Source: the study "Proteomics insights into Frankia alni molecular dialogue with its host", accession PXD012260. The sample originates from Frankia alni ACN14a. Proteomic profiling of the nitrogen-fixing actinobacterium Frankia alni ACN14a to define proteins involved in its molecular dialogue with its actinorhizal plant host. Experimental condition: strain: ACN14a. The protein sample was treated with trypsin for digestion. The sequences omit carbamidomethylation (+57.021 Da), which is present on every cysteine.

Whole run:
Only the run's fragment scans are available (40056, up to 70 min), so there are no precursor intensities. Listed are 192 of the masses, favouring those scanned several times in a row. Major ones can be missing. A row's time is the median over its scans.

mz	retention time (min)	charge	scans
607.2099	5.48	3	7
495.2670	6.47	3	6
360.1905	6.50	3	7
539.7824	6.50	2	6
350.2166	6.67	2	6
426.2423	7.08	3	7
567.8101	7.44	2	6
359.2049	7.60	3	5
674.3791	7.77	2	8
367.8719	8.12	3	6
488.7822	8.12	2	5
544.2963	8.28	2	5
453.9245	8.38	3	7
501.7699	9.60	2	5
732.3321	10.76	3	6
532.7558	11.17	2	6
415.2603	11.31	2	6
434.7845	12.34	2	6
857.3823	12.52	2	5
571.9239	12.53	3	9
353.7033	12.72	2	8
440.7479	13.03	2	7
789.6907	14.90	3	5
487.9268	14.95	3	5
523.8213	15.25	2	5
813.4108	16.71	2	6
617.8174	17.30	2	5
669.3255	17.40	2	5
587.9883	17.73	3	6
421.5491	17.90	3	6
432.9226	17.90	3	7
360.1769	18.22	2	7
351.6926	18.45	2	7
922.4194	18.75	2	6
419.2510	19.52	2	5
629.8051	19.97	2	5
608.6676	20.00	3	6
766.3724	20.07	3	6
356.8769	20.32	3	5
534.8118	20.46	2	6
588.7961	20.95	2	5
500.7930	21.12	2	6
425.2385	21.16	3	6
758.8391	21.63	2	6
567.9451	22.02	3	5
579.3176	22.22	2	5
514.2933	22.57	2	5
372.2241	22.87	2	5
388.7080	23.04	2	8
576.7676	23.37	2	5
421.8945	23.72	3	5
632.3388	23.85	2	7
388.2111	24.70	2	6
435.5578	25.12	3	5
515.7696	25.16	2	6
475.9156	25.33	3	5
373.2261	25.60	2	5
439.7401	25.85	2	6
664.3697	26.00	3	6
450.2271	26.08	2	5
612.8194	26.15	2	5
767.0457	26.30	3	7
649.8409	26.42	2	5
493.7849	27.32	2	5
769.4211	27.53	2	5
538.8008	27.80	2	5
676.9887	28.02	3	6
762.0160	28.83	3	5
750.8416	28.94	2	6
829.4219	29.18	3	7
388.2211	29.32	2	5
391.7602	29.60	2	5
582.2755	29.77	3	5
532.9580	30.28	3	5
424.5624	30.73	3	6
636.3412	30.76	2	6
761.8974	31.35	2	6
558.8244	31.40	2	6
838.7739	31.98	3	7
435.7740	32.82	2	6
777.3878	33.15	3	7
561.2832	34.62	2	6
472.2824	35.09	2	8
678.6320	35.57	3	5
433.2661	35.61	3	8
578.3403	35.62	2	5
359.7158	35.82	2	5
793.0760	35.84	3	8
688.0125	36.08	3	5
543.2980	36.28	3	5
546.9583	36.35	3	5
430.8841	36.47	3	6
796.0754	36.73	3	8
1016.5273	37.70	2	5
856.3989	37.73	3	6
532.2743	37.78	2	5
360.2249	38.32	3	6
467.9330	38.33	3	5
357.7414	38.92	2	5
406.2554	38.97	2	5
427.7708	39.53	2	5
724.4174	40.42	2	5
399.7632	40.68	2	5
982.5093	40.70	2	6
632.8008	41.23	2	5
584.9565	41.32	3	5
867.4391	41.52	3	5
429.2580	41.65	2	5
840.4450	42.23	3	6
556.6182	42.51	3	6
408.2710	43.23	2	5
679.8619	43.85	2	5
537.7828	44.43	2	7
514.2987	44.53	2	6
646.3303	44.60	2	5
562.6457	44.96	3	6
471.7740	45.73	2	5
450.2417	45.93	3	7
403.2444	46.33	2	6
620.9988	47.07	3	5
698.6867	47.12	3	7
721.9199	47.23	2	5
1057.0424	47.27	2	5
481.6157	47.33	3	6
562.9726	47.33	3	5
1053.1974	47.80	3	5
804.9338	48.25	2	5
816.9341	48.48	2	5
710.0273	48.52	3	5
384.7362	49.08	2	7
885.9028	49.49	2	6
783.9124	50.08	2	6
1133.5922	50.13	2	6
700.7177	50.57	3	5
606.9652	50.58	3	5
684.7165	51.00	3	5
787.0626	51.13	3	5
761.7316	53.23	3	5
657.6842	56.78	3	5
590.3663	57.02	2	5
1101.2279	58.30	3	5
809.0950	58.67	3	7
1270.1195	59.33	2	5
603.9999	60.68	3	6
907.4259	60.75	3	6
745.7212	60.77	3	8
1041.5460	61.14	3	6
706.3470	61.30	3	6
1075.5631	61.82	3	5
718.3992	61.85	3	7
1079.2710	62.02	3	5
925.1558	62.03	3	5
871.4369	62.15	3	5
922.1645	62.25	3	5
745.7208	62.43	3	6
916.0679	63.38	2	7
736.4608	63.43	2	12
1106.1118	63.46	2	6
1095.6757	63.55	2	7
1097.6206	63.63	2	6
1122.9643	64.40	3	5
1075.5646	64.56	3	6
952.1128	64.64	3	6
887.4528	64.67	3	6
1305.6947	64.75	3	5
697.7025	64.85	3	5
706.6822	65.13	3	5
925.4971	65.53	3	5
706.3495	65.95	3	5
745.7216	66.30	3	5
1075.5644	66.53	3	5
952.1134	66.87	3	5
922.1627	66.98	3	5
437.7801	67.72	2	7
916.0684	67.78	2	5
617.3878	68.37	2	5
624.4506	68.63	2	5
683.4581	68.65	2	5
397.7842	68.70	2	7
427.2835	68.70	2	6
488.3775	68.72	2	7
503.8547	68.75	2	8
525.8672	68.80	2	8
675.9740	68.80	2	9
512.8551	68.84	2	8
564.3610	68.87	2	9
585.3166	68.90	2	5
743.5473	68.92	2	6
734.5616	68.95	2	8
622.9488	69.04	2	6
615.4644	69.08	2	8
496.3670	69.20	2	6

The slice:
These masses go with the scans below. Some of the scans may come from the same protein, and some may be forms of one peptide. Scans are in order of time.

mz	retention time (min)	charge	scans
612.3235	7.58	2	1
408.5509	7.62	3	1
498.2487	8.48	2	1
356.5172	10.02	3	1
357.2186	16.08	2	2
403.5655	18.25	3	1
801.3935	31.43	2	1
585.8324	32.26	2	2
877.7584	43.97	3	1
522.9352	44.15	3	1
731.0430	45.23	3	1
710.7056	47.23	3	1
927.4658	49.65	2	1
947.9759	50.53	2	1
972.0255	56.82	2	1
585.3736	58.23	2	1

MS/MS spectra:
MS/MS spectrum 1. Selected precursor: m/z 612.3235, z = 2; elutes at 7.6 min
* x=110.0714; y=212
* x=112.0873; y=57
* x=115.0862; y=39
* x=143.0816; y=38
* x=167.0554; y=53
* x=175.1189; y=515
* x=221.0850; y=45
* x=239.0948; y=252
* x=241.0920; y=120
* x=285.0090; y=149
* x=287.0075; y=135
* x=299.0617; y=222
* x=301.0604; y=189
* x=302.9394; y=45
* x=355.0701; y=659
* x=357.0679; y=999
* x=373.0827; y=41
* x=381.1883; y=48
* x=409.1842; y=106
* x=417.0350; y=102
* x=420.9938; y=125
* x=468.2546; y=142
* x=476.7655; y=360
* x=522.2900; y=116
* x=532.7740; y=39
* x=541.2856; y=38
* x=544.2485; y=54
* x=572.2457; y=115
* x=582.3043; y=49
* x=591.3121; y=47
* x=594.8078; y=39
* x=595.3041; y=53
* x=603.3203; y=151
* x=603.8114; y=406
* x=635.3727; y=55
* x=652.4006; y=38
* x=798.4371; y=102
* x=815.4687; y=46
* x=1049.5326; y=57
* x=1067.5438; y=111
First choice: AAEHYLAHRR - almost certain, 99%
Source protein: Hydrolase (FRAAL6554, Q0RBK7)
Peak assignments:
* x=110.0714; y=212; label=imm. H
* x=112.0873; y=57; label=imm. R-NH3
* x=115.0862; y=39; label=a_2
* x=143.0816; y=38; label=b_2
* x=167.0554; y=53; label=?
* x=175.1189; y=515; label=y_1
* x=221.0850; y=45; label=?
* x=239.0948; y=252; label=?
* x=241.0920; y=120; label=?
* x=285.0090; y=149; label=?
* x=287.0075; y=135; label=?
* x=299.0617; y=222; label=?
* x=301.0604; y=189; label=?
* x=302.9394; y=45; label=?
* x=355.0701; y=659; label=?
* x=357.0679; y=999; label=?
* x=373.0827; y=41; label=?
* x=381.1883; y=48; label=a_4
* x=409.1842; y=106; label=b_4
* x=417.0350; y=102; label=?
* x=420.9938; y=125; label=?
* x=468.2546; y=142; label=y_7-NH3²⁺
* x=476.7655; y=360; label=y_7²⁺
* x=522.2900; y=116; label=y_4-NH3
* x=532.7740; y=39; label=y_8-NH3²⁺
* x=541.2856; y=38; label=y_8²⁺
* x=544.2485; y=54; label=a_5
* x=572.2457; y=115; label=b_5
* x=582.3043; y=49; label=?
* x=591.3121; y=47; label=?
* x=594.8078; y=39; label=?
* x=595.3041; y=53; label=?
* x=603.3203; y=151; label=parent-H2O²⁺
* x=603.8114; y=406; label=parent-NH3²⁺
* x=635.3727; y=55; label=y_5-NH3
* x=652.4006; y=38; label=y_5
* x=798.4371; y=102; label=y_6-NH3
* x=815.4687; y=46; label=y_6
* x=1049.5326; y=57; label=b_9
* x=1067.5438; y=111; label=?

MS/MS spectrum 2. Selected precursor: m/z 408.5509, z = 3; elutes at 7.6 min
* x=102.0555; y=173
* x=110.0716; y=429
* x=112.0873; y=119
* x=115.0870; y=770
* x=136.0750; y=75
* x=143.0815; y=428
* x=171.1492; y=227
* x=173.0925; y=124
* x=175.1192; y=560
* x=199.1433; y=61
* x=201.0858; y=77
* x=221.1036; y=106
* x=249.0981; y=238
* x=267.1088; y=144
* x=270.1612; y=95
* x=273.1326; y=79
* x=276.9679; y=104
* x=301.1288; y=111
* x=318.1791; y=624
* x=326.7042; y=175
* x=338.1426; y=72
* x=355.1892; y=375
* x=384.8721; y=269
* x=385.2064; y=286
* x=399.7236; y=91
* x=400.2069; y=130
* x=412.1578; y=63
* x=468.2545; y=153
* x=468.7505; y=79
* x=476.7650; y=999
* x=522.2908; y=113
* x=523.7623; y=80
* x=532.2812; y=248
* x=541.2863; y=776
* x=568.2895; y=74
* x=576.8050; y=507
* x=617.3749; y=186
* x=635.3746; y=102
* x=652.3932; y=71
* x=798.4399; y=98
Same neutral mass as scan 1, in a different charge state and at about the same time. The peaks in common include scan 1's b_2, y_1, y_7²⁺ and y_8²⁺.
First choice: AAEHYLAHRR - almost certain, 99%
Source protein: Hydrolase (FRAAL6554, Q0RBK7)
Peak assignments:
* x=102.0555; y=173; label=imm. E
* x=110.0716; y=429; label=imm. H
* x=112.0873; y=119; label=imm. R-NH3
* x=115.0870; y=770; label=a_2
* x=136.0750; y=75; label=imm. Y
* x=143.0815; y=428; label=b_2
* x=171.1492; y=227; label=?
* x=173.0925; y=124; label=AE-CO internal
* x=175.1192; y=560; label=y_1
* x=199.1433; y=61; label=?
* x=201.0858; y=77; label=AE internal
* x=221.1036; y=106; label=?
* x=249.0981; y=238; label=EH-H2O internal
* x=267.1088; y=144; label=EH internal
* x=270.1612; y=95; label=y_4²⁺
* x=273.1326; y=79; label=HY-CO internal
* x=276.9679; y=104; label=?
* x=301.1288; y=111; label=HY internal
* x=318.1791; y=624; label=y_7³⁺
* x=326.7042; y=175; label=y_5²⁺
* x=338.1426; y=72; label=?
* x=355.1892; y=375; label=?
* x=384.8721; y=269; label=y_9³⁺
* x=385.2064; y=286; label=y_9³⁺+i
* x=399.7236; y=91; label=y_6-NH3²⁺
* x=400.2069; y=130; label=?
* x=412.1578; y=63; label=?
* x=468.2545; y=153; label=y_7-NH3²⁺
* x=468.7505; y=79; label=?
* x=476.7650; y=999; label=y_7²⁺
* x=522.2908; y=113; label=y_4-NH3
* x=523.7623; y=80; label=?
* x=532.2812; y=248; label=y_8-H2O²⁺
* x=541.2863; y=776; label=y_8²⁺
* x=568.2895; y=74; label=y_9-NH3²⁺
* x=576.8050; y=507; label=y_9²⁺
* x=617.3749; y=186; label=?
* x=635.3746; y=102; label=y_5-NH3
* x=652.3932; y=71; label=?
* x=798.4399; y=98; label=y_6-NH3

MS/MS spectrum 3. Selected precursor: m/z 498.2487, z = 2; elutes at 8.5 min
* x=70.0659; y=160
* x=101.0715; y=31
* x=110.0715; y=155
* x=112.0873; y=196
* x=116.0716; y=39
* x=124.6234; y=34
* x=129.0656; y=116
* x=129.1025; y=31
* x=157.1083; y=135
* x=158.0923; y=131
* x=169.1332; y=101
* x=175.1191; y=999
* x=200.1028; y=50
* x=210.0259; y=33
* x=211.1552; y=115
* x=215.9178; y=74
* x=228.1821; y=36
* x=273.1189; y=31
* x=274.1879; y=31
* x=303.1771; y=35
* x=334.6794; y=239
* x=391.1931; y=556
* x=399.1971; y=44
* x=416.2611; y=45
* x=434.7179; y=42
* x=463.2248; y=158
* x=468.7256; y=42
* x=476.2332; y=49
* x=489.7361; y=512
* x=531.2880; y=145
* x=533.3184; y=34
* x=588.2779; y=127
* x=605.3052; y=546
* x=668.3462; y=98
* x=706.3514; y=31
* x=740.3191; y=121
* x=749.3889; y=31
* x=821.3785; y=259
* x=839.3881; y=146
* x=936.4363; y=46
First choice: RVYADTDR - almost certain, 99%
Source protein: Hydrolase (FRAAL6554, Q0RBK7)
Peak assignments:
* x=70.0659; y=160; label=?
* x=101.0715; y=31; label=?
* x=110.0715; y=155; label=?
* x=112.0873; y=196; label=imm. R-NH3
* x=116.0716; y=39; label=?
* x=124.6234; y=34; label=?
* x=129.0656; y=116; label=?
* x=129.1025; y=31; label=?
* x=157.1083; y=135; label=y_1-H2O
* x=158.0923; y=131; label=y_1-NH3
* x=169.1332; y=101; label=?
* x=175.1191; y=999; label=y_1
* x=200.1028; y=50; label=?
* x=210.0259; y=33; label=?
* x=211.1552; y=115; label=?
* x=215.9178; y=74; label=?
* x=228.1821; y=36; label=a_2
* x=273.1189; y=31; label=y_2-NH3
* x=274.1879; y=31; label=?
* x=303.1771; y=35; label=?
* x=334.6794; y=239; label=?
* x=391.1931; y=556; label=y_3
* x=399.1971; y=44; label=?
* x=416.2611; y=45; label=?
* x=434.7179; y=42; label=?
* x=463.2248; y=158; label=?
* x=468.7256; y=42; label=?
* x=476.2332; y=49; label=?
* x=489.7361; y=512; label=parent-NH3²⁺
* x=531.2880; y=145; label=?
* x=533.3184; y=34; label=?
* x=588.2779; y=127; label=b_5-NH3
* x=605.3052; y=546; label=b_5
* x=668.3462; y=98; label=?
* x=706.3514; y=31; label=b_6
* x=740.3191; y=121; label=y_6
* x=749.3889; y=31; label=?
* x=821.3785; y=259; label=b_7
* x=839.3881; y=146; label=y_7
* x=936.4363; y=46; label=?
Probable co-eluting peptide: AGAEHDLQR (2+, m/z 498.75): b_2 at 129.0656, b_3 at 200.1028, y_2 at 303.1771, y_3 at 416.2611, y_4 at 531.2880, y_5 at 668.3462

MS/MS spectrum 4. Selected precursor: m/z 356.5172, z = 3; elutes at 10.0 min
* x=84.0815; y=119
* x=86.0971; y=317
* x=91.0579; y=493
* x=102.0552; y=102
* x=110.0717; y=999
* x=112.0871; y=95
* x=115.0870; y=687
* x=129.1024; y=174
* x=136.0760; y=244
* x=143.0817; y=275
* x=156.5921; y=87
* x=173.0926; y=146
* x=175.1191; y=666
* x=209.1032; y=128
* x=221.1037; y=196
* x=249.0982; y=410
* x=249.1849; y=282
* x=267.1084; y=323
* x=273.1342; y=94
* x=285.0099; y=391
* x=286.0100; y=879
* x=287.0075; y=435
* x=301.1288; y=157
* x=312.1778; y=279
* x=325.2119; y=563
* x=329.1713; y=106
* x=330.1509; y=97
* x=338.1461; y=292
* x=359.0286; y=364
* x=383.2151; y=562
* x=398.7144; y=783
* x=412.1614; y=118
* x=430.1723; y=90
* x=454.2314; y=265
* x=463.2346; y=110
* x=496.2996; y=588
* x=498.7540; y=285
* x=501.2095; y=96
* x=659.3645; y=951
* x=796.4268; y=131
Against scan 2, this peptide measures about 156.10 Da lighter. Shared peaks include scan 2's b_2 and y_1. Shifted by that mass, divided by the ion's charge: scan 2's y_7²⁺ to 398.7144 (y_6²⁺ here), y_8²⁺ to 463.2346 (y_7²⁺ here), y_9²⁺ to 498.7540 (y_8²⁺ here).
First choice: AAEHYLAHR - almost certain, 99%
Source protein: Hydrolase (FRAAL6554, Q0RBK7)
Peak assignments:
* x=84.0815; y=119; label=?
* x=86.0971; y=317; label=imm. L/I
* x=91.0579; y=493; label=?
* x=102.0552; y=102; label=imm. E
* x=110.0717; y=999; label=imm. H
* x=112.0871; y=95; label=imm. R-NH3
* x=115.0870; y=687; label=a_2
* x=129.1024; y=174; label=?
* x=136.0760; y=244; label=imm. Y
* x=143.0817; y=275; label=b_2
* x=156.5921; y=87; label=y_2²⁺
* x=173.0926; y=146; label=?
* x=175.1191; y=666; label=y_1
* x=209.1032; y=128; label=AH internal
* x=221.1037; y=196; label=?
* x=249.0982; y=410; label=EH-H2O internal
* x=249.1849; y=282; label=?
* x=267.1084; y=323; label=EH internal
* x=273.1342; y=94; label=HY-CO internal
* x=285.0099; y=391; label=?
* x=286.0100; y=879; label=?
* x=287.0075; y=435; label=?
* x=301.1288; y=157; label=HY internal
* x=312.1778; y=279; label=y_2
* x=325.2119; y=563; label=?
* x=329.1713; y=106; label=?
* x=330.1509; y=97; label=?
* x=338.1461; y=292; label=AEH internal
* x=359.0286; y=364; label=?
* x=383.2151; y=562; label=y_3
* x=398.7144; y=783; label=y_6²⁺
* x=412.1614; y=118; label=EHY-H2O internal
* x=430.1723; y=90; label=EHY internal
* x=454.2314; y=265; label=y_7-H2O²⁺
* x=463.2346; y=110; label=y_7²⁺
* x=496.2996; y=588; label=y_4
* x=498.7540; y=285; label=y_8²⁺
* x=501.2095; y=96; label=AEHY internal
* x=659.3645; y=951; label=y_5
* x=796.4268; y=131; label=y_6

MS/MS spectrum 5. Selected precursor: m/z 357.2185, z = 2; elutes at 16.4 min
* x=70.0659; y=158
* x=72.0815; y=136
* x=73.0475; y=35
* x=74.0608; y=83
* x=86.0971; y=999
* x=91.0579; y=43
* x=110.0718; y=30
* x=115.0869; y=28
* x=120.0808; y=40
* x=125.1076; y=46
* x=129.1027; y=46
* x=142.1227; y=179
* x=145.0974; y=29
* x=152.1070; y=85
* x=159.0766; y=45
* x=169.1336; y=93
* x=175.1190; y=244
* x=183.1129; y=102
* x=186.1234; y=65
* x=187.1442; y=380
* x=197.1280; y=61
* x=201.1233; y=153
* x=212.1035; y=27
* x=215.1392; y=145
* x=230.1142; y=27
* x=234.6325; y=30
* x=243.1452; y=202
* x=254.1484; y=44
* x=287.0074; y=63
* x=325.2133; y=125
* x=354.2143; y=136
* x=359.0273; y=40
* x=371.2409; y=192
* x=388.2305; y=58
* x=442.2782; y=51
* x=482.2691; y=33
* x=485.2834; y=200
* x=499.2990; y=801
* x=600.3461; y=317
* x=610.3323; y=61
First choice: LTGAPVR - almost certain, 99%
Source protein: Hydrolase (FRAAL6554, Q0RBK7)
Peak assignments:
* x=70.0659; y=158; label=imm. P
* x=72.0815; y=136; label=imm. V
* x=73.0475; y=35; label=?
* x=74.0608; y=83; label=imm. T
* x=86.0971; y=999; label=imm. L/I
* x=91.0579; y=43; label=?
* x=110.0718; y=30; label=?
* x=115.0869; y=28; label=?
* x=120.0808; y=40; label=?
* x=125.1076; y=46; label=?
* x=129.1027; y=46; label=?
* x=142.1227; y=179; label=?
* x=145.0974; y=29; label=?
* x=152.1070; y=85; label=?
* x=159.0766; y=45; label=TG internal
* x=169.1336; y=93; label=?
* x=175.1190; y=244; label=y_1
* x=183.1129; y=102; label=?
* x=186.1234; y=65; label=?
* x=187.1442; y=380; label=a_2
* x=197.1280; y=61; label=b_2-H2O
* x=201.1233; y=153; label=?
* x=212.1035; y=27; label=TGA-H2O internal
* x=215.1392; y=145; label=b_2
* x=230.1142; y=27; label=TGA internal
* x=234.6325; y=30; label=?
* x=243.1452; y=202; label=?
* x=254.1484; y=44; label=b_3-H2O
* x=287.0074; y=63; label=?
* x=325.2133; y=125; label=?
* x=354.2143; y=136; label=y_3-NH3
* x=359.0273; y=40; label=?
* x=371.2409; y=192; label=y_3
* x=388.2305; y=58; label=?
* x=442.2782; y=51; label=y_4
* x=482.2691; y=33; label=y_5-NH3
* x=485.2834; y=200; label=?
* x=499.2990; y=801; label=y_5
* x=600.3461; y=317; label=y_6
* x=610.3323; y=61; label=?

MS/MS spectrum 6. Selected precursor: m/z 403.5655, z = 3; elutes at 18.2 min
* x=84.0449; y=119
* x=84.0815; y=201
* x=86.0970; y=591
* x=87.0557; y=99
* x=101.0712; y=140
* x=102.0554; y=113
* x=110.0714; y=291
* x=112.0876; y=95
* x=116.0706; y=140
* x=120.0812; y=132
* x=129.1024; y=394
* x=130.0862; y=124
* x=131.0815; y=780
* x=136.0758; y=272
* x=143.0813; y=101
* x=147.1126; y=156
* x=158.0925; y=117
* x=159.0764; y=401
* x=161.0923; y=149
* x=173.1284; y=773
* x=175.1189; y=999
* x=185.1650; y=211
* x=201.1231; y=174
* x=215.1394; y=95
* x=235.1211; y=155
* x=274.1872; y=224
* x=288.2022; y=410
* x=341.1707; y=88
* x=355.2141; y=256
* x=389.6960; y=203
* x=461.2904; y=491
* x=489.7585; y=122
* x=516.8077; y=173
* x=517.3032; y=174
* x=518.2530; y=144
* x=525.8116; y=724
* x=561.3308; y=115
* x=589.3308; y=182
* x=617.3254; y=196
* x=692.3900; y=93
First choice: SAELVAGHLRR - almost certain, 98%
Source protein: GntR-family transcriptional regulator (FRAAL3462, Q0RK53)
Peak assignments:
* x=84.0449; y=119; label=imm. E-H2O
* x=84.0815; y=201; label=?
* x=86.0970; y=591; label=imm. L/I
* x=87.0557; y=99; label=?
* x=101.0712; y=140; label=?
* x=102.0554; y=113; label=imm. E
* x=110.0714; y=291; label=imm. H
* x=112.0876; y=95; label=imm. R-NH3
* x=116.0706; y=140; label=?
* x=120.0812; y=132; label=?
* x=129.1024; y=394; label=?
* x=130.0862; y=124; label=?
* x=131.0815; y=780; label=a_2
* x=136.0758; y=272; label=?
* x=143.0813; y=101; label=?
* x=147.1126; y=156; label=?
* x=158.0925; y=117; label=y_1-NH3
* x=159.0764; y=401; label=b_2
* x=161.0923; y=149; label=?
* x=173.1284; y=773; label=?
* x=175.1189; y=999; label=y_1
* x=185.1650; y=211; label=?
* x=201.1231; y=174; label=?
* x=215.1394; y=95; label=?
* x=235.1211; y=155; label=?
* x=274.1872; y=224; label=?
* x=288.2022; y=410; label=?
* x=341.1707; y=88; label=?
* x=355.2141; y=256; label=y_6²⁺
* x=389.6960; y=203; label=?
* x=461.2904; y=491; label=y_8²⁺
* x=489.7585; y=122; label=?
* x=516.8077; y=173; label=y_9-H2O²⁺
* x=517.3032; y=174; label=y_9-NH3²⁺
* x=518.2530; y=144; label=?
* x=525.8116; y=724; label=y_9²⁺
* x=561.3308; y=115; label=y_10²⁺
* x=589.3308; y=182; label=?
* x=617.3254; y=196; label=?
* x=692.3900; y=93; label=y_6-NH3

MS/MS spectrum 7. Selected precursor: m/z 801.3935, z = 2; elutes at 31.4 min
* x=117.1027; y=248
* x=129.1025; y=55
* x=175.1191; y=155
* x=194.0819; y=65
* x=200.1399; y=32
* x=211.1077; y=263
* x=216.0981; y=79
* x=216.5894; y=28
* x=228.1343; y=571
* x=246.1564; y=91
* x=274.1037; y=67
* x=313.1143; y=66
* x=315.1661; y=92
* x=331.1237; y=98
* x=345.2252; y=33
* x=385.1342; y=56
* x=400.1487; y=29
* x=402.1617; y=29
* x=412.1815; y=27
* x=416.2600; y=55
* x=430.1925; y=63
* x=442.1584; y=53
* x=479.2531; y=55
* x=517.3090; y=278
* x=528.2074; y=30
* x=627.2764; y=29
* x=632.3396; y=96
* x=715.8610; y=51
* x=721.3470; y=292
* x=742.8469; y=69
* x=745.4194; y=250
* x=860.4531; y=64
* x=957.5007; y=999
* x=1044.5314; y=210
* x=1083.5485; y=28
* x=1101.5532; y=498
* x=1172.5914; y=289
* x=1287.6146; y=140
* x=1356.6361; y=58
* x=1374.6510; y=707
First choice: VQSDAGSPDLDTAVAR - almost certain, 99%
Source protein: GntR-family transcriptional regulator (FRAAL3462, Q0RK53)
Peak assignments:
* x=117.1027; y=248; label=?
* x=129.1025; y=55; label=?
* x=175.1191; y=155; label=y_1
* x=194.0819; y=65; label=?
* x=200.1399; y=32; label=a_2
* x=211.1077; y=263; label=b_2-NH3
* x=216.0981; y=79; label=QS internal
* x=216.5894; y=28; label=?
* x=228.1343; y=571; label=b_2
* x=246.1564; y=91; label=y_2
* x=274.1037; y=67; label=SDA internal
* x=313.1143; y=66; label=QSD-H2O internal
* x=315.1661; y=92; label=b_3
* x=331.1237; y=98; label=QSD internal
* x=345.2252; y=33; label=y_3
* x=385.1342; y=56; label=?
* x=400.1487; y=29; label=?
* x=402.1617; y=29; label=QSDA internal
* x=412.1815; y=27; label=b_4-H2O
* x=416.2600; y=55; label=y_4
* x=430.1925; y=63; label=b_4
* x=442.1584; y=53; label=?
* x=479.2531; y=55; label=y_9²⁺
* x=517.3090; y=278; label=y_5
* x=528.2074; y=30; label=?
* x=627.2764; y=29; label=b_7-H2O
* x=632.3396; y=96; label=y_6
* x=715.8610; y=51; label=?
* x=721.3470; y=292; label=?
* x=742.8469; y=69; label=y_15-H2O²⁺
* x=745.4194; y=250; label=y_7
* x=860.4531; y=64; label=y_8
* x=957.5007; y=999; label=y_9
* x=1044.5314; y=210; label=y_10
* x=1083.5485; y=28; label=y_11-H2O
* x=1101.5532; y=498; label=y_11
* x=1172.5914; y=289; label=y_12
* x=1287.6146; y=140; label=y_13
* x=1356.6361; y=58; label=b_14
* x=1374.6510; y=707; label=y_14

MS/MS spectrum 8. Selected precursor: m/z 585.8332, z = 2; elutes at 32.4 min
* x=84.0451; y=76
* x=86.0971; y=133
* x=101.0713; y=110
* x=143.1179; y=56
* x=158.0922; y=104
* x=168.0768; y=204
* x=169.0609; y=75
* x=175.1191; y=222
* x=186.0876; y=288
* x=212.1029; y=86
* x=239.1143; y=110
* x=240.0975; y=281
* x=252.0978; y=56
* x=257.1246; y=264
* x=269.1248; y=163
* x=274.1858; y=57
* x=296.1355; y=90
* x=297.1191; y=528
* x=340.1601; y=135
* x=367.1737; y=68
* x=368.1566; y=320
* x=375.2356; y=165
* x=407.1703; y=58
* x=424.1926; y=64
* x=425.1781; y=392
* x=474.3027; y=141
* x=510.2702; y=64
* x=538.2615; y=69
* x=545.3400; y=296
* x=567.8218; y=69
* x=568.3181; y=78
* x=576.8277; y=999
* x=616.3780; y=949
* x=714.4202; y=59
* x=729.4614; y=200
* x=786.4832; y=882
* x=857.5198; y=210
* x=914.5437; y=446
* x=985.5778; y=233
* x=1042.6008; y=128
First choice: AGGPTEITRLR - about even, 55%
Source protein: GntR-family transcriptional regulator (FRAAL3462, Q0RK53), if the peptide is right
Peak assignments:
* x=84.0451; y=76; label=imm. E-H2O
* x=86.0971; y=133; label=imm. L/I
* x=101.0713; y=110; label=a_2
* x=143.1179; y=56; label=?
* x=158.0922; y=104; label=a_3
* x=168.0768; y=204; label=b_3-H2O
* x=169.0609; y=75; label=?
* x=175.1191; y=222; label=y_1
* x=186.0876; y=288; label=b_3
* x=212.1029; y=86; label=GGP internal
* x=239.1143; y=110; label=?
* x=240.0975; y=281; label=?
* x=252.0978; y=56; label=?
* x=257.1246; y=264; label=?
* x=269.1248; y=163; label=?
* x=274.1858; y=57; label=?
* x=296.1355; y=90; label=?
* x=297.1191; y=528; label=?
* x=340.1601; y=135; label=?
* x=367.1737; y=68; label=?
* x=368.1566; y=320; label=?
* x=375.2356; y=165; label=?
* x=407.1703; y=58; label=?
* x=424.1926; y=64; label=?
* x=425.1781; y=392; label=?
* x=474.3027; y=141; label=?
* x=510.2702; y=64; label=?
* x=538.2615; y=69; label=?
* x=545.3400; y=296; label=?
* x=567.8218; y=69; label=?
* x=568.3181; y=78; label=?
* x=576.8277; y=999; label=parent-H2O²⁺
* x=616.3780; y=949; label=?
* x=714.4202; y=59; label=?
* x=729.4614; y=200; label=?
* x=786.4832; y=882; label=?
* x=857.5198; y=210; label=?
* x=914.5437; y=446; label=?
* x=985.5778; y=233; label=y_8
* x=1042.6008; y=128; label=y_9

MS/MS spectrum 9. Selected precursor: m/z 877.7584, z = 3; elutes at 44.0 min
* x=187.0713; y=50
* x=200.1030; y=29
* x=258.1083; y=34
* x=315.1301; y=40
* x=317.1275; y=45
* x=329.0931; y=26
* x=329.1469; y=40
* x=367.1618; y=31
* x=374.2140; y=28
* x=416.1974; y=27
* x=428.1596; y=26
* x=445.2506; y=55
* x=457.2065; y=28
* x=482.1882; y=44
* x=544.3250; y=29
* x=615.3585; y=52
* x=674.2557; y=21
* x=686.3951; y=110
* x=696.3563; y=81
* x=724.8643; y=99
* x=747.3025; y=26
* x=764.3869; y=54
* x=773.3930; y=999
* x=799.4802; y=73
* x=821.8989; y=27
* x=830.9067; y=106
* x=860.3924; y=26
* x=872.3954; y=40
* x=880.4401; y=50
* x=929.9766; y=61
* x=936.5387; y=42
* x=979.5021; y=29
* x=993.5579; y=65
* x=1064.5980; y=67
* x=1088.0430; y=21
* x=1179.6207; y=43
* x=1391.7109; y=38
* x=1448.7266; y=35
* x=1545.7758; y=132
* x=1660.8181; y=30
First choice: AAGEQGCVVVDPGPDDAGHLAAVAAAGR - almost certain, 99%
Source protein: Hydrolase (FRAAL6554, Q0RBK7)
Peak assignments:
* x=187.0713; y=50; label=GE internal
* x=200.1030; y=29; label=b_3
* x=258.1083; y=34; label=EQ internal
* x=315.1301; y=40; label=GEQ internal
* x=317.1275; y=45; label=GCV internal
* x=329.0931; y=26; label=?
* x=329.1469; y=40; label=b_4
* x=367.1618; y=31; label=DPGP internal
* x=374.2140; y=28; label=y_4
* x=416.1974; y=27; label=GCVV internal
* x=428.1596; y=26; label=?
* x=445.2506; y=55; label=y_5
* x=457.2065; y=28; label=b_5
* x=482.1882; y=44; label=PGPDD internal
* x=544.3250; y=29; label=y_6
* x=615.3585; y=52; label=y_7
* x=674.2557; y=21; label=b_7
* x=686.3951; y=110; label=y_8
* x=696.3563; y=81; label=y_15²⁺
* x=724.8643; y=99; label=y_16²⁺
* x=747.3025; y=26; label=?
* x=764.3869; y=54; label=y_17-H2O²⁺
* x=773.3930; y=999; label=y_17²⁺
* x=799.4802; y=73; label=y_9
* x=821.8989; y=27; label=y_18-H2O²⁺
* x=830.9067; y=106; label=y_18²⁺
* x=860.3924; y=26; label=?
* x=872.3954; y=40; label=b_9
* x=880.4401; y=50; label=y_19²⁺
* x=929.9766; y=61; label=y_20²⁺
* x=936.5387; y=42; label=y_10
* x=979.5021; y=29; label=y_21²⁺
* x=993.5579; y=65; label=y_11
* x=1064.5980; y=67; label=y_12
* x=1088.0430; y=21; label=y_23²⁺
* x=1179.6207; y=43; label=y_13
* x=1391.7109; y=38; label=y_15
* x=1448.7266; y=35; label=y_16
* x=1545.7758; y=132; label=y_17
* x=1660.8181; y=30; label=y_18

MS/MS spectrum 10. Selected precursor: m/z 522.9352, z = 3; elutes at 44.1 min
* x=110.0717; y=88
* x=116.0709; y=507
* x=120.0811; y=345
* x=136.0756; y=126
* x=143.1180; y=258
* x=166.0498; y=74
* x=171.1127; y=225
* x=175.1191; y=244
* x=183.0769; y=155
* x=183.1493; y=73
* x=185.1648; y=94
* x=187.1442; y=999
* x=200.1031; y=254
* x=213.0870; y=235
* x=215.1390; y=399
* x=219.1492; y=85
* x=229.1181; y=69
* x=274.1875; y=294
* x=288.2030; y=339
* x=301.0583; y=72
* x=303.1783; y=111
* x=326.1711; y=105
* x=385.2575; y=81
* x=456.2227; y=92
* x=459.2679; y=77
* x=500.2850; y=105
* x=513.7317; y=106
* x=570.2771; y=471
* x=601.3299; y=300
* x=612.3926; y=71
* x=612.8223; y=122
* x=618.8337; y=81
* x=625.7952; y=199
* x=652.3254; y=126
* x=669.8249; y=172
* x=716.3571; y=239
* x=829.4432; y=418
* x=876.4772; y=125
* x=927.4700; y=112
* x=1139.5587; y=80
First choice: AQLDYLREHPDIP - highly likely, 90%
Source protein: Hydrolase (FRAAL6554, Q0RBK7)
Peak assignments:
* x=110.0717; y=88; label=imm. H
* x=116.0709; y=507; label=y_1
* x=120.0811; y=345; label=?
* x=136.0756; y=126; label=imm. Y
* x=143.1180; y=258; label=?
* x=166.0498; y=74; label=?
* x=171.1127; y=225; label=?
* x=175.1191; y=244; label=?
* x=183.0769; y=155; label=b_2-NH3
* x=183.1493; y=73; label=?
* x=185.1648; y=94; label=?
* x=187.1442; y=999; label=?
* x=200.1031; y=254; label=b_2
* x=213.0870; y=235; label=?
* x=215.1390; y=399; label=?
* x=219.1492; y=85; label=?
* x=229.1181; y=69; label=?
* x=274.1875; y=294; label=?
* x=288.2030; y=339; label=?
* x=301.0583; y=72; label=?
* x=303.1783; y=111; label=?
* x=326.1711; y=105; label=y_3-H2O
* x=385.2575; y=81; label=?
* x=456.2227; y=92; label=?
* x=459.2679; y=77; label=?
* x=500.2850; y=105; label=?
* x=513.7317; y=106; label=?
* x=570.2771; y=471; label=?
* x=601.3299; y=300; label=?
* x=612.3926; y=71; label=?
* x=612.8223; y=122; label=?
* x=618.8337; y=81; label=?
* x=625.7952; y=199; label=?
* x=652.3254; y=126; label=?
* x=669.8249; y=172; label=b_11²⁺
* x=716.3571; y=239; label=?
* x=829.4432; y=418; label=?
* x=876.4772; y=125; label=?
* x=927.4700; y=112; label=?
* x=1139.5587; y=80; label=?

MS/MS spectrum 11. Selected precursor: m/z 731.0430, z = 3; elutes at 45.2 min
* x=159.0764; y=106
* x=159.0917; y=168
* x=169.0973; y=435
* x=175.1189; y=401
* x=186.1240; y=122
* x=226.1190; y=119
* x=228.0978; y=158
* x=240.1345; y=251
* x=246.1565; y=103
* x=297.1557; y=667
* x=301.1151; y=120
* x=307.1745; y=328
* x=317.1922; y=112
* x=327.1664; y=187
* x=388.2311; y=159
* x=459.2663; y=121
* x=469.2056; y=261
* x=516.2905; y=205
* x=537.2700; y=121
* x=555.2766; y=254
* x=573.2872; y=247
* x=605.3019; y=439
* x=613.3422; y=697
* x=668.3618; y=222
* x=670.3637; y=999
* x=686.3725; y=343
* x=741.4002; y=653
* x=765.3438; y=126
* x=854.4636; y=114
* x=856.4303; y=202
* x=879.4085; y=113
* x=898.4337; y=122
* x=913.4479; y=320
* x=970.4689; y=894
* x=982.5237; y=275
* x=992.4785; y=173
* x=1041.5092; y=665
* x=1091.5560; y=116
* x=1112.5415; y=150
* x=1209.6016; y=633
First choice: TGSVLDLPAQPAAGGDAGPGAAAAR - almost certain, 99%
Source protein: Glutamate--cysteine ligase EgtA (gshA, Q0RAS7)
Peak assignments:
* x=159.0764; y=106; label=b_2
* x=159.0917; y=168; label=?
* x=169.0973; y=435; label=PA internal
* x=175.1189; y=401; label=y_1
* x=186.1240; y=122; label=?
* x=226.1190; y=119; label=QP internal
* x=228.0978; y=158; label=b_3-H2O
* x=240.1345; y=251; label=PAA internal
* x=246.1565; y=103; label=y_2
* x=297.1557; y=667; label=PAQ internal
* x=301.1151; y=120; label=AGGD internal
* x=307.1745; y=328; label=y_7²⁺
* x=317.1922; y=112; label=y_3
* x=327.1664; y=187; label=b_4-H2O
* x=388.2311; y=159; label=y_4
* x=459.2663; y=121; label=y_5
* x=469.2056; y=261; label=PAAGGD internal
* x=516.2905; y=205; label=y_6
* x=537.2700; y=121; label=?
* x=555.2766; y=254; label=b_6-H2O
* x=573.2872; y=247; label=b_6
* x=605.3019; y=439; label=y_15²⁺
* x=613.3422; y=697; label=y_7
* x=668.3618; y=222; label=b_7-H2O
* x=670.3637; y=999; label=y_8
* x=686.3725; y=343; label=b_7
* x=741.4002; y=653; label=y_9
* x=765.3438; y=126; label=?
* x=854.4636; y=114; label=b_9
* x=856.4303; y=202; label=y_10
* x=879.4085; y=113; label=?
* x=898.4337; y=122; label=?
* x=913.4479; y=320; label=y_11
* x=970.4689; y=894; label=y_12
* x=982.5237; y=275; label=b_10
* x=992.4785; y=173; label=?
* x=1041.5092; y=665; label=y_13
* x=1091.5560; y=116; label=?
* x=1112.5415; y=150; label=y_14
* x=1209.6016; y=633; label=y_15

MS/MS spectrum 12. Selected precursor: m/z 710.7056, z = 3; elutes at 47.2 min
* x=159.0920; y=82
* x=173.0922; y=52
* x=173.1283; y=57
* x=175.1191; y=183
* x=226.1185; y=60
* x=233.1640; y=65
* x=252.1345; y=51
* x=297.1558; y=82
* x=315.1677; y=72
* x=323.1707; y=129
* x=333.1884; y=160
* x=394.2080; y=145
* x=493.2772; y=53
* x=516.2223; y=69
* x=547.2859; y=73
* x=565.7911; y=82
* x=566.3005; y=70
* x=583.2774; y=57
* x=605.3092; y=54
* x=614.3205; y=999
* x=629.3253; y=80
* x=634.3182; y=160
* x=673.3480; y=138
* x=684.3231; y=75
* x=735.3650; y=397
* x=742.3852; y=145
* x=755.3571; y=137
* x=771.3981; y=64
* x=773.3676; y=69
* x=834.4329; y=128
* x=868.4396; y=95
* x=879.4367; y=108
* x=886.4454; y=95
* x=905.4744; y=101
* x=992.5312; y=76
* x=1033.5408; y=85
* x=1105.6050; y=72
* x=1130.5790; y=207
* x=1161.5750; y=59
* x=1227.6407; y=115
First choice: STASVQVNLDLGTTPAQAAER via the M+1 peak - about even, 60%
Source protein: Glutamate--cysteine ligase EgtA (gshA, Q0RAS7), if the peptide is right
Peak assignments:
* x=159.0920; y=82; label=?
* x=173.0922; y=52; label=?
* x=173.1283; y=57; label=?
* x=175.1191; y=183; label=y_1
* x=226.1185; y=60; label=?
* x=233.1640; y=65; label=?
* x=252.1345; y=51; label=?
* x=297.1558; y=82; label=?
* x=315.1677; y=72; label=?
* x=323.1707; y=129; label=y_6²⁺
* x=333.1884; y=160; label=?
* x=394.2080; y=145; label=?
* x=493.2772; y=53; label=?
* x=516.2223; y=69; label=?
* x=547.2859; y=73; label=?
* x=565.7911; y=82; label=?
* x=566.3005; y=70; label=?
* x=583.2774; y=57; label=?
* x=605.3092; y=54; label=?
* x=614.3205; y=999; label=?
* x=629.3253; y=80; label=?
* x=634.3182; y=160; label=?
* x=673.3480; y=138; label=b_7
* x=684.3231; y=75; label=?
* x=735.3650; y=397; label=?
* x=742.3852; y=145; label=y_7
* x=755.3571; y=137; label=?
* x=771.3981; y=64; label=?
* x=773.3676; y=69; label=?
* x=834.4329; y=128; label=?
* x=868.4396; y=95; label=?
* x=879.4367; y=108; label=?
* x=886.4454; y=95; label=?
* x=905.4744; y=101; label=?
* x=992.5312; y=76; label=?
* x=1033.5408; y=85; label=?
* x=1105.6050; y=72; label=?
* x=1130.5790; y=207; label=?
* x=1161.5750; y=59; label=?
* x=1227.6407; y=115; label=?

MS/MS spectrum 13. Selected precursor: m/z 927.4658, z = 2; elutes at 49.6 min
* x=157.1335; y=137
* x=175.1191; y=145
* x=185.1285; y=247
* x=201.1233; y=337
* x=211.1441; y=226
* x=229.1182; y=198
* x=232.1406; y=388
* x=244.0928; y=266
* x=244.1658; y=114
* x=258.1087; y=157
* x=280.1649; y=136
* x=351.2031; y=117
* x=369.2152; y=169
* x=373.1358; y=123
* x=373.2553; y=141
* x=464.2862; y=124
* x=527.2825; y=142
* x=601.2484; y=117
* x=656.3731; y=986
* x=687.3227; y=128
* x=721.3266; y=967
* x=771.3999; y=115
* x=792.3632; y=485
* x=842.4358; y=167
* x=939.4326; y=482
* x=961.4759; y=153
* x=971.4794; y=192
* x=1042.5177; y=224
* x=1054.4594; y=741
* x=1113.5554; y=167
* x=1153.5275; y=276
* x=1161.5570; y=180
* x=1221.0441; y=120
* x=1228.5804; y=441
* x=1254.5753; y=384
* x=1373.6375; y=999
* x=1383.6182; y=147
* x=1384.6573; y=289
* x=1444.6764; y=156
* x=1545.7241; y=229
First choice: ALVDAGVDAAEADPADVVR - almost certain, 99%
Source protein: Hydrolase (FRAAL6554, Q0RBK7)
Peak assignments:
* x=157.1335; y=137; label=a_2
* x=175.1191; y=145; label=y_1
* x=185.1285; y=247; label=b_2
* x=201.1233; y=337; label=?
* x=211.1441; y=226; label=?
* x=229.1182; y=198; label=?
* x=232.1406; y=388; label=?
* x=244.0928; y=266; label=DAG internal
* x=244.1658; y=114; label=?
* x=258.1087; y=157; label=DAA internal
* x=280.1649; y=136; label=?
* x=351.2031; y=117; label=?
* x=369.2152; y=169; label=?
* x=373.1358; y=123; label=?
* x=373.2553; y=141; label=y_3
* x=464.2862; y=124; label=?
* x=527.2825; y=142; label=b_6
* x=601.2484; y=117; label=?
* x=656.3731; y=986; label=y_6
* x=687.3227; y=128; label=?
* x=721.3266; y=967; label=?
* x=771.3999; y=115; label=y_7
* x=792.3632; y=485; label=?
* x=842.4358; y=167; label=y_8
* x=939.4326; y=482; label=?
* x=961.4759; y=153; label=?
* x=971.4794; y=192; label=y_9
* x=1042.5177; y=224; label=y_10
* x=1054.4594; y=741; label=?
* x=1113.5554; y=167; label=y_11
* x=1153.5275; y=276; label=?
* x=1161.5570; y=180; label=?
* x=1221.0441; y=120; label=?
* x=1228.5804; y=441; label=y_12
* x=1254.5753; y=384; label=?
* x=1373.6375; y=999; label=?
* x=1383.6182; y=147; label=?
* x=1384.6573; y=289; label=?
* x=1444.6764; y=156; label=?
* x=1545.7241; y=229; label=?
Probable co-eluting peptide: DIDQETVDFAPNYDGR (2+, m/z 927.91): b_2 at 229.1182, y_2 at 232.1406, b_5 at 601.2484, y_6 at 721.3266, y_7 at 792.3632, y_8 at 939.4326, y_9 at 1054.4594, y_10 at 1153.5275, y_11 at 1254.5753, y_12 at 1383.6182

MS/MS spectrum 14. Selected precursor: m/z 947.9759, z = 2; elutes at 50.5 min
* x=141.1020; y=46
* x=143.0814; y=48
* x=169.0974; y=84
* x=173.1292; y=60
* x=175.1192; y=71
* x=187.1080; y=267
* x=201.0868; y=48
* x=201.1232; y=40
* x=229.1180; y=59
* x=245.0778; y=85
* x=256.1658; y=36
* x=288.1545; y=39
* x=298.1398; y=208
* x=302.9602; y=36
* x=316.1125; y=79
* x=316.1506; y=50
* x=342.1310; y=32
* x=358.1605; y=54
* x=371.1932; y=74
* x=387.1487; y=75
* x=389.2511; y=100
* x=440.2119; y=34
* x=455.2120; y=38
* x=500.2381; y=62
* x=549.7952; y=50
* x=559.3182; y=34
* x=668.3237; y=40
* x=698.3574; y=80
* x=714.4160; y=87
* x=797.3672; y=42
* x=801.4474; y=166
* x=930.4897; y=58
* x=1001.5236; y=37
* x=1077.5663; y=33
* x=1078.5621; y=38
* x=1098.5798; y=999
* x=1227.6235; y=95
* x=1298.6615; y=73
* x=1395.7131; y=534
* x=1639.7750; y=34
First choice: AALDEPAEPAESPLDTLR - almost certain, 99%
Source protein: GntR-family transcriptional regulator (FRAAL3462, Q0RK53)
Peak assignments:
* x=141.1020; y=46; label=PA-CO internal
* x=143.0814; y=48; label=b_2
* x=169.0974; y=84; label=PA internal
* x=173.1292; y=60; label=?
* x=175.1192; y=71; label=y_1
* x=187.1080; y=267; label=?
* x=201.0868; y=48; label=AE internal
* x=201.1232; y=40; label=LD-CO internal
* x=229.1180; y=59; label=LD internal
* x=245.0778; y=85; label=DE internal
* x=256.1658; y=36; label=b_3
* x=288.1545; y=39; label=?
* x=298.1398; y=208; label=EPA internal
* x=302.9602; y=36; label=?
* x=316.1125; y=79; label=?
* x=316.1506; y=50; label=?
* x=342.1310; y=32; label=DEP internal
* x=358.1605; y=54; label=LDE internal
* x=371.1932; y=74; label=b_4
* x=387.1487; y=75; label=?
* x=389.2511; y=100; label=y_3
* x=440.2119; y=34; label=?
* x=455.2120; y=38; label=LDEP internal
* x=500.2381; y=62; label=b_5
* x=549.7952; y=50; label=y_10²⁺
* x=559.3182; y=34; label=?
* x=668.3237; y=40; label=b_7
* x=698.3574; y=80; label=y_13²⁺
* x=714.4160; y=87; label=y_6
* x=797.3672; y=42; label=b_8
* x=801.4474; y=166; label=y_7
* x=930.4897; y=58; label=y_8
* x=1001.5236; y=37; label=y_9
* x=1077.5663; y=33; label=?
* x=1078.5621; y=38; label=?
* x=1098.5798; y=999; label=y_10
* x=1227.6235; y=95; label=y_11
* x=1298.6615; y=73; label=y_12
* x=1395.7131; y=534; label=y_13
* x=1639.7750; y=34; label=y_15

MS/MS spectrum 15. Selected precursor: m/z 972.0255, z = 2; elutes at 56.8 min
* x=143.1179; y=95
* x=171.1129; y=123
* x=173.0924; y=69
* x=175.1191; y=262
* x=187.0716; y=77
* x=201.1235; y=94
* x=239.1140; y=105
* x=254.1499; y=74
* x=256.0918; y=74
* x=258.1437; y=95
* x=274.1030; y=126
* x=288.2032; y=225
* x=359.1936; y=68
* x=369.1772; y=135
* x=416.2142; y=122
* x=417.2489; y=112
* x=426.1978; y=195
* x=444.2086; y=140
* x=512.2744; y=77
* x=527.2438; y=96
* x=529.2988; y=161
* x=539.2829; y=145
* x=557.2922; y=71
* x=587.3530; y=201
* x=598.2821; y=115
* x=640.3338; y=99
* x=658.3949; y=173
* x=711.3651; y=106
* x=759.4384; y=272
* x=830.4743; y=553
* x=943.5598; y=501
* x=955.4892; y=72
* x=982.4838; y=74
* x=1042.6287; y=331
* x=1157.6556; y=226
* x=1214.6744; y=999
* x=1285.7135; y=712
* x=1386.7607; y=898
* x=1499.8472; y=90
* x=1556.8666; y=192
First choice: LGSEGLTAGDVIATAGIELR - almost certain, 99%
Source protein: Hydrolase (FRAAL6554, Q0RBK7)
Peak assignments:
* x=143.1179; y=95; label=a_2
* x=171.1129; y=123; label=b_2
* x=173.0924; y=69; label=TA internal
* x=175.1191; y=262; label=y_1
* x=187.0716; y=77; label=EG internal
* x=201.1235; y=94; label=?
* x=239.1140; y=105; label=?
* x=254.1499; y=74; label=?
* x=256.0918; y=74; label=GSE-H2O internal
* x=258.1437; y=95; label=b_3
* x=274.1030; y=126; label=GSE internal
* x=288.2032; y=225; label=y_2
* x=359.1936; y=68; label=?
* x=369.1772; y=135; label=b_4-H2O
* x=416.2142; y=122; label=a_5
* x=417.2489; y=112; label=y_3
* x=426.1978; y=195; label=b_5-H2O
* x=444.2086; y=140; label=b_5
* x=512.2744; y=77; label=?
* x=527.2438; y=96; label=?
* x=529.2988; y=161; label=a_6
* x=539.2829; y=145; label=b_6-H2O
* x=557.2922; y=71; label=b_6
* x=587.3530; y=201; label=y_5
* x=598.2821; y=115; label=?
* x=640.3338; y=99; label=b_7-H2O
* x=658.3949; y=173; label=y_6
* x=711.3651; y=106; label=b_8-H2O
* x=759.4384; y=272; label=y_7
* x=830.4743; y=553; label=y_8
* x=943.5598; y=501; label=y_9
* x=955.4892; y=72; label=?
* x=982.4838; y=74; label=b_11-H2O
* x=1042.6287; y=331; label=y_10
* x=1157.6556; y=226; label=y_11
* x=1214.6744; y=999; label=y_12
* x=1285.7135; y=712; label=y_13
* x=1386.7607; y=898; label=y_14
* x=1499.8472; y=90; label=y_15
* x=1556.8666; y=192; label=y_16

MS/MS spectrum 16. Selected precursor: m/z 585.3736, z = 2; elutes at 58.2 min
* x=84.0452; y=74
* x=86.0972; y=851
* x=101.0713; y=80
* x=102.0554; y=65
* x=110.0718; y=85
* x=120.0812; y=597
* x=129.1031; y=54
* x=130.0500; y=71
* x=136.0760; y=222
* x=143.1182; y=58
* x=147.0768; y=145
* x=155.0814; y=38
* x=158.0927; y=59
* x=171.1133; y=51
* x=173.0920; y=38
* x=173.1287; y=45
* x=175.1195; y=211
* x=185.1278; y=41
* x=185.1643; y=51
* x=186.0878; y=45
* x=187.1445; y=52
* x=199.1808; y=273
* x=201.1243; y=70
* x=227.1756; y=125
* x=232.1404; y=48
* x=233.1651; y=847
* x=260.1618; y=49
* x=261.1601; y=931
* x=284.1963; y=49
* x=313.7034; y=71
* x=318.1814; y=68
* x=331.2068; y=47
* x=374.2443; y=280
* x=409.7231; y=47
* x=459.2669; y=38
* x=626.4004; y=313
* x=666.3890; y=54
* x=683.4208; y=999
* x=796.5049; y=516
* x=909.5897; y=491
First choice: FILIGPAGLLR - almost certain, 99%
Source protein: Glutamate--cysteine ligase EgtA (gshA, Q0RAS7)
Peak assignments:
* x=84.0452; y=74; label=?
* x=86.0972; y=851; label=imm. L/I
* x=101.0713; y=80; label=?
* x=102.0554; y=65; label=?
* x=110.0718; y=85; label=?
* x=120.0812; y=597; label=imm. F
* x=129.1031; y=54; label=?
* x=130.0500; y=71; label=?
* x=136.0760; y=222; label=?
* x=143.1182; y=58; label=IG-CO internal
* x=147.0768; y=145; label=?
* x=155.0814; y=38; label=GP internal
* x=158.0927; y=59; label=y_1-NH3
* x=171.1133; y=51; label=IG internal
* x=173.0920; y=38; label=?
* x=173.1287; y=45; label=?
* x=175.1195; y=211; label=y_1
* x=185.1278; y=41; label=?
* x=185.1643; y=51; label=?
* x=186.0878; y=45; label=?
* x=187.1445; y=52; label=?
* x=199.1808; y=273; label=IL-CO internal
* x=201.1243; y=70; label=?
* x=227.1756; y=125; label=IL internal
* x=232.1404; y=48; label=?
* x=233.1651; y=847; label=a_2
* x=260.1618; y=49; label=?
* x=261.1601; y=931; label=b_2
* x=284.1963; y=49; label=LIG internal
* x=313.7034; y=71; label=y_6²⁺
* x=318.1814; y=68; label=?
* x=331.2068; y=47; label=?
* x=374.2443; y=280; label=b_3
* x=409.7231; y=47; label=?
* x=459.2669; y=38; label=?
* x=626.4004; y=313; label=y_6
* x=666.3890; y=54; label=y_7-NH3
* x=683.4208; y=999; label=y_7
* x=796.5049; y=516; label=y_8
* x=909.5897; y=491; label=y_9

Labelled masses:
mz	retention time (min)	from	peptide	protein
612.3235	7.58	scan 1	AAEHYLAHRR	Hydrolase (Q0RBK7)
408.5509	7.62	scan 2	AAEHYLAHRR	Hydrolase (Q0RBK7)
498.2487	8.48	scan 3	RVYADTDR	Hydrolase (Q0RBK7)
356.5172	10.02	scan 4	AAEHYLAHR	Hydrolase (Q0RBK7)
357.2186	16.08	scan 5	LTGAPVR	Hydrolase (Q0RBK7)
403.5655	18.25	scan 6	SAELVAGHLRR	GntR-family transcriptional regulator (Q0RK53)
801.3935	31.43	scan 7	VQSDAGSPDLDTAVAR	GntR-family transcriptional regulator (Q0RK53)
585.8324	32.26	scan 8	AGGPTEITRLR (uncertain)	GntR-family transcriptional regulator (Q0RK53), if the peptide is right
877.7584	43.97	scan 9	AAGEQGCVVVDPGPDDAGHLAAVAAAGR	Hydrolase (Q0RBK7)
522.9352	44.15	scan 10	AQLDYLREHPDIP	Hydrolase (Q0RBK7)
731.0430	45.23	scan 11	TGSVLDLPAQPAAGGDAGPGAAAAR	gshA
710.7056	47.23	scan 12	STASVQVNLDLGTTPAQAAER via the M+1 peak (uncertain)	gshA, if the peptide is right
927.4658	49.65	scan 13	ALVDAGVDAAEADPADVVR	Hydrolase (Q0RBK7)
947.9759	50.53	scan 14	AALDEPAEPAESPLDTLR	GntR-family transcriptional regulator (Q0RK53)
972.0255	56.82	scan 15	LGSEGLTAGDVIATAGIELR	Hydrolase (Q0RBK7)
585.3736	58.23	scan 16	FILIGPAGLLR	gshA

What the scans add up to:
- Scans 1, 2, 3, 4, 5, 9, 10, 13 and 15: 8 peptides of Hydrolase (FRAAL6554, Q0RBK7). These scans cover residues 34-61, 84-90, 98-117, 212-221, 230-256 and 268-280 of its 280 residues.
- Scans 6, 7 and 14: 3 peptides of GntR-family transcriptional regulator (FRAAL3462, Q0RK53). These scans cover residues 6-16, 126-143 and 180-195 of its 243 residues. Scan 8 may belong here too.
- Scans 11 and 16: 2 peptides of Glutamate--cysteine ligase EgtA (gshA, Q0RAS7). These scans cover residues 293-317 and 503-513 of its 523 residues. Scan 12 may belong here too.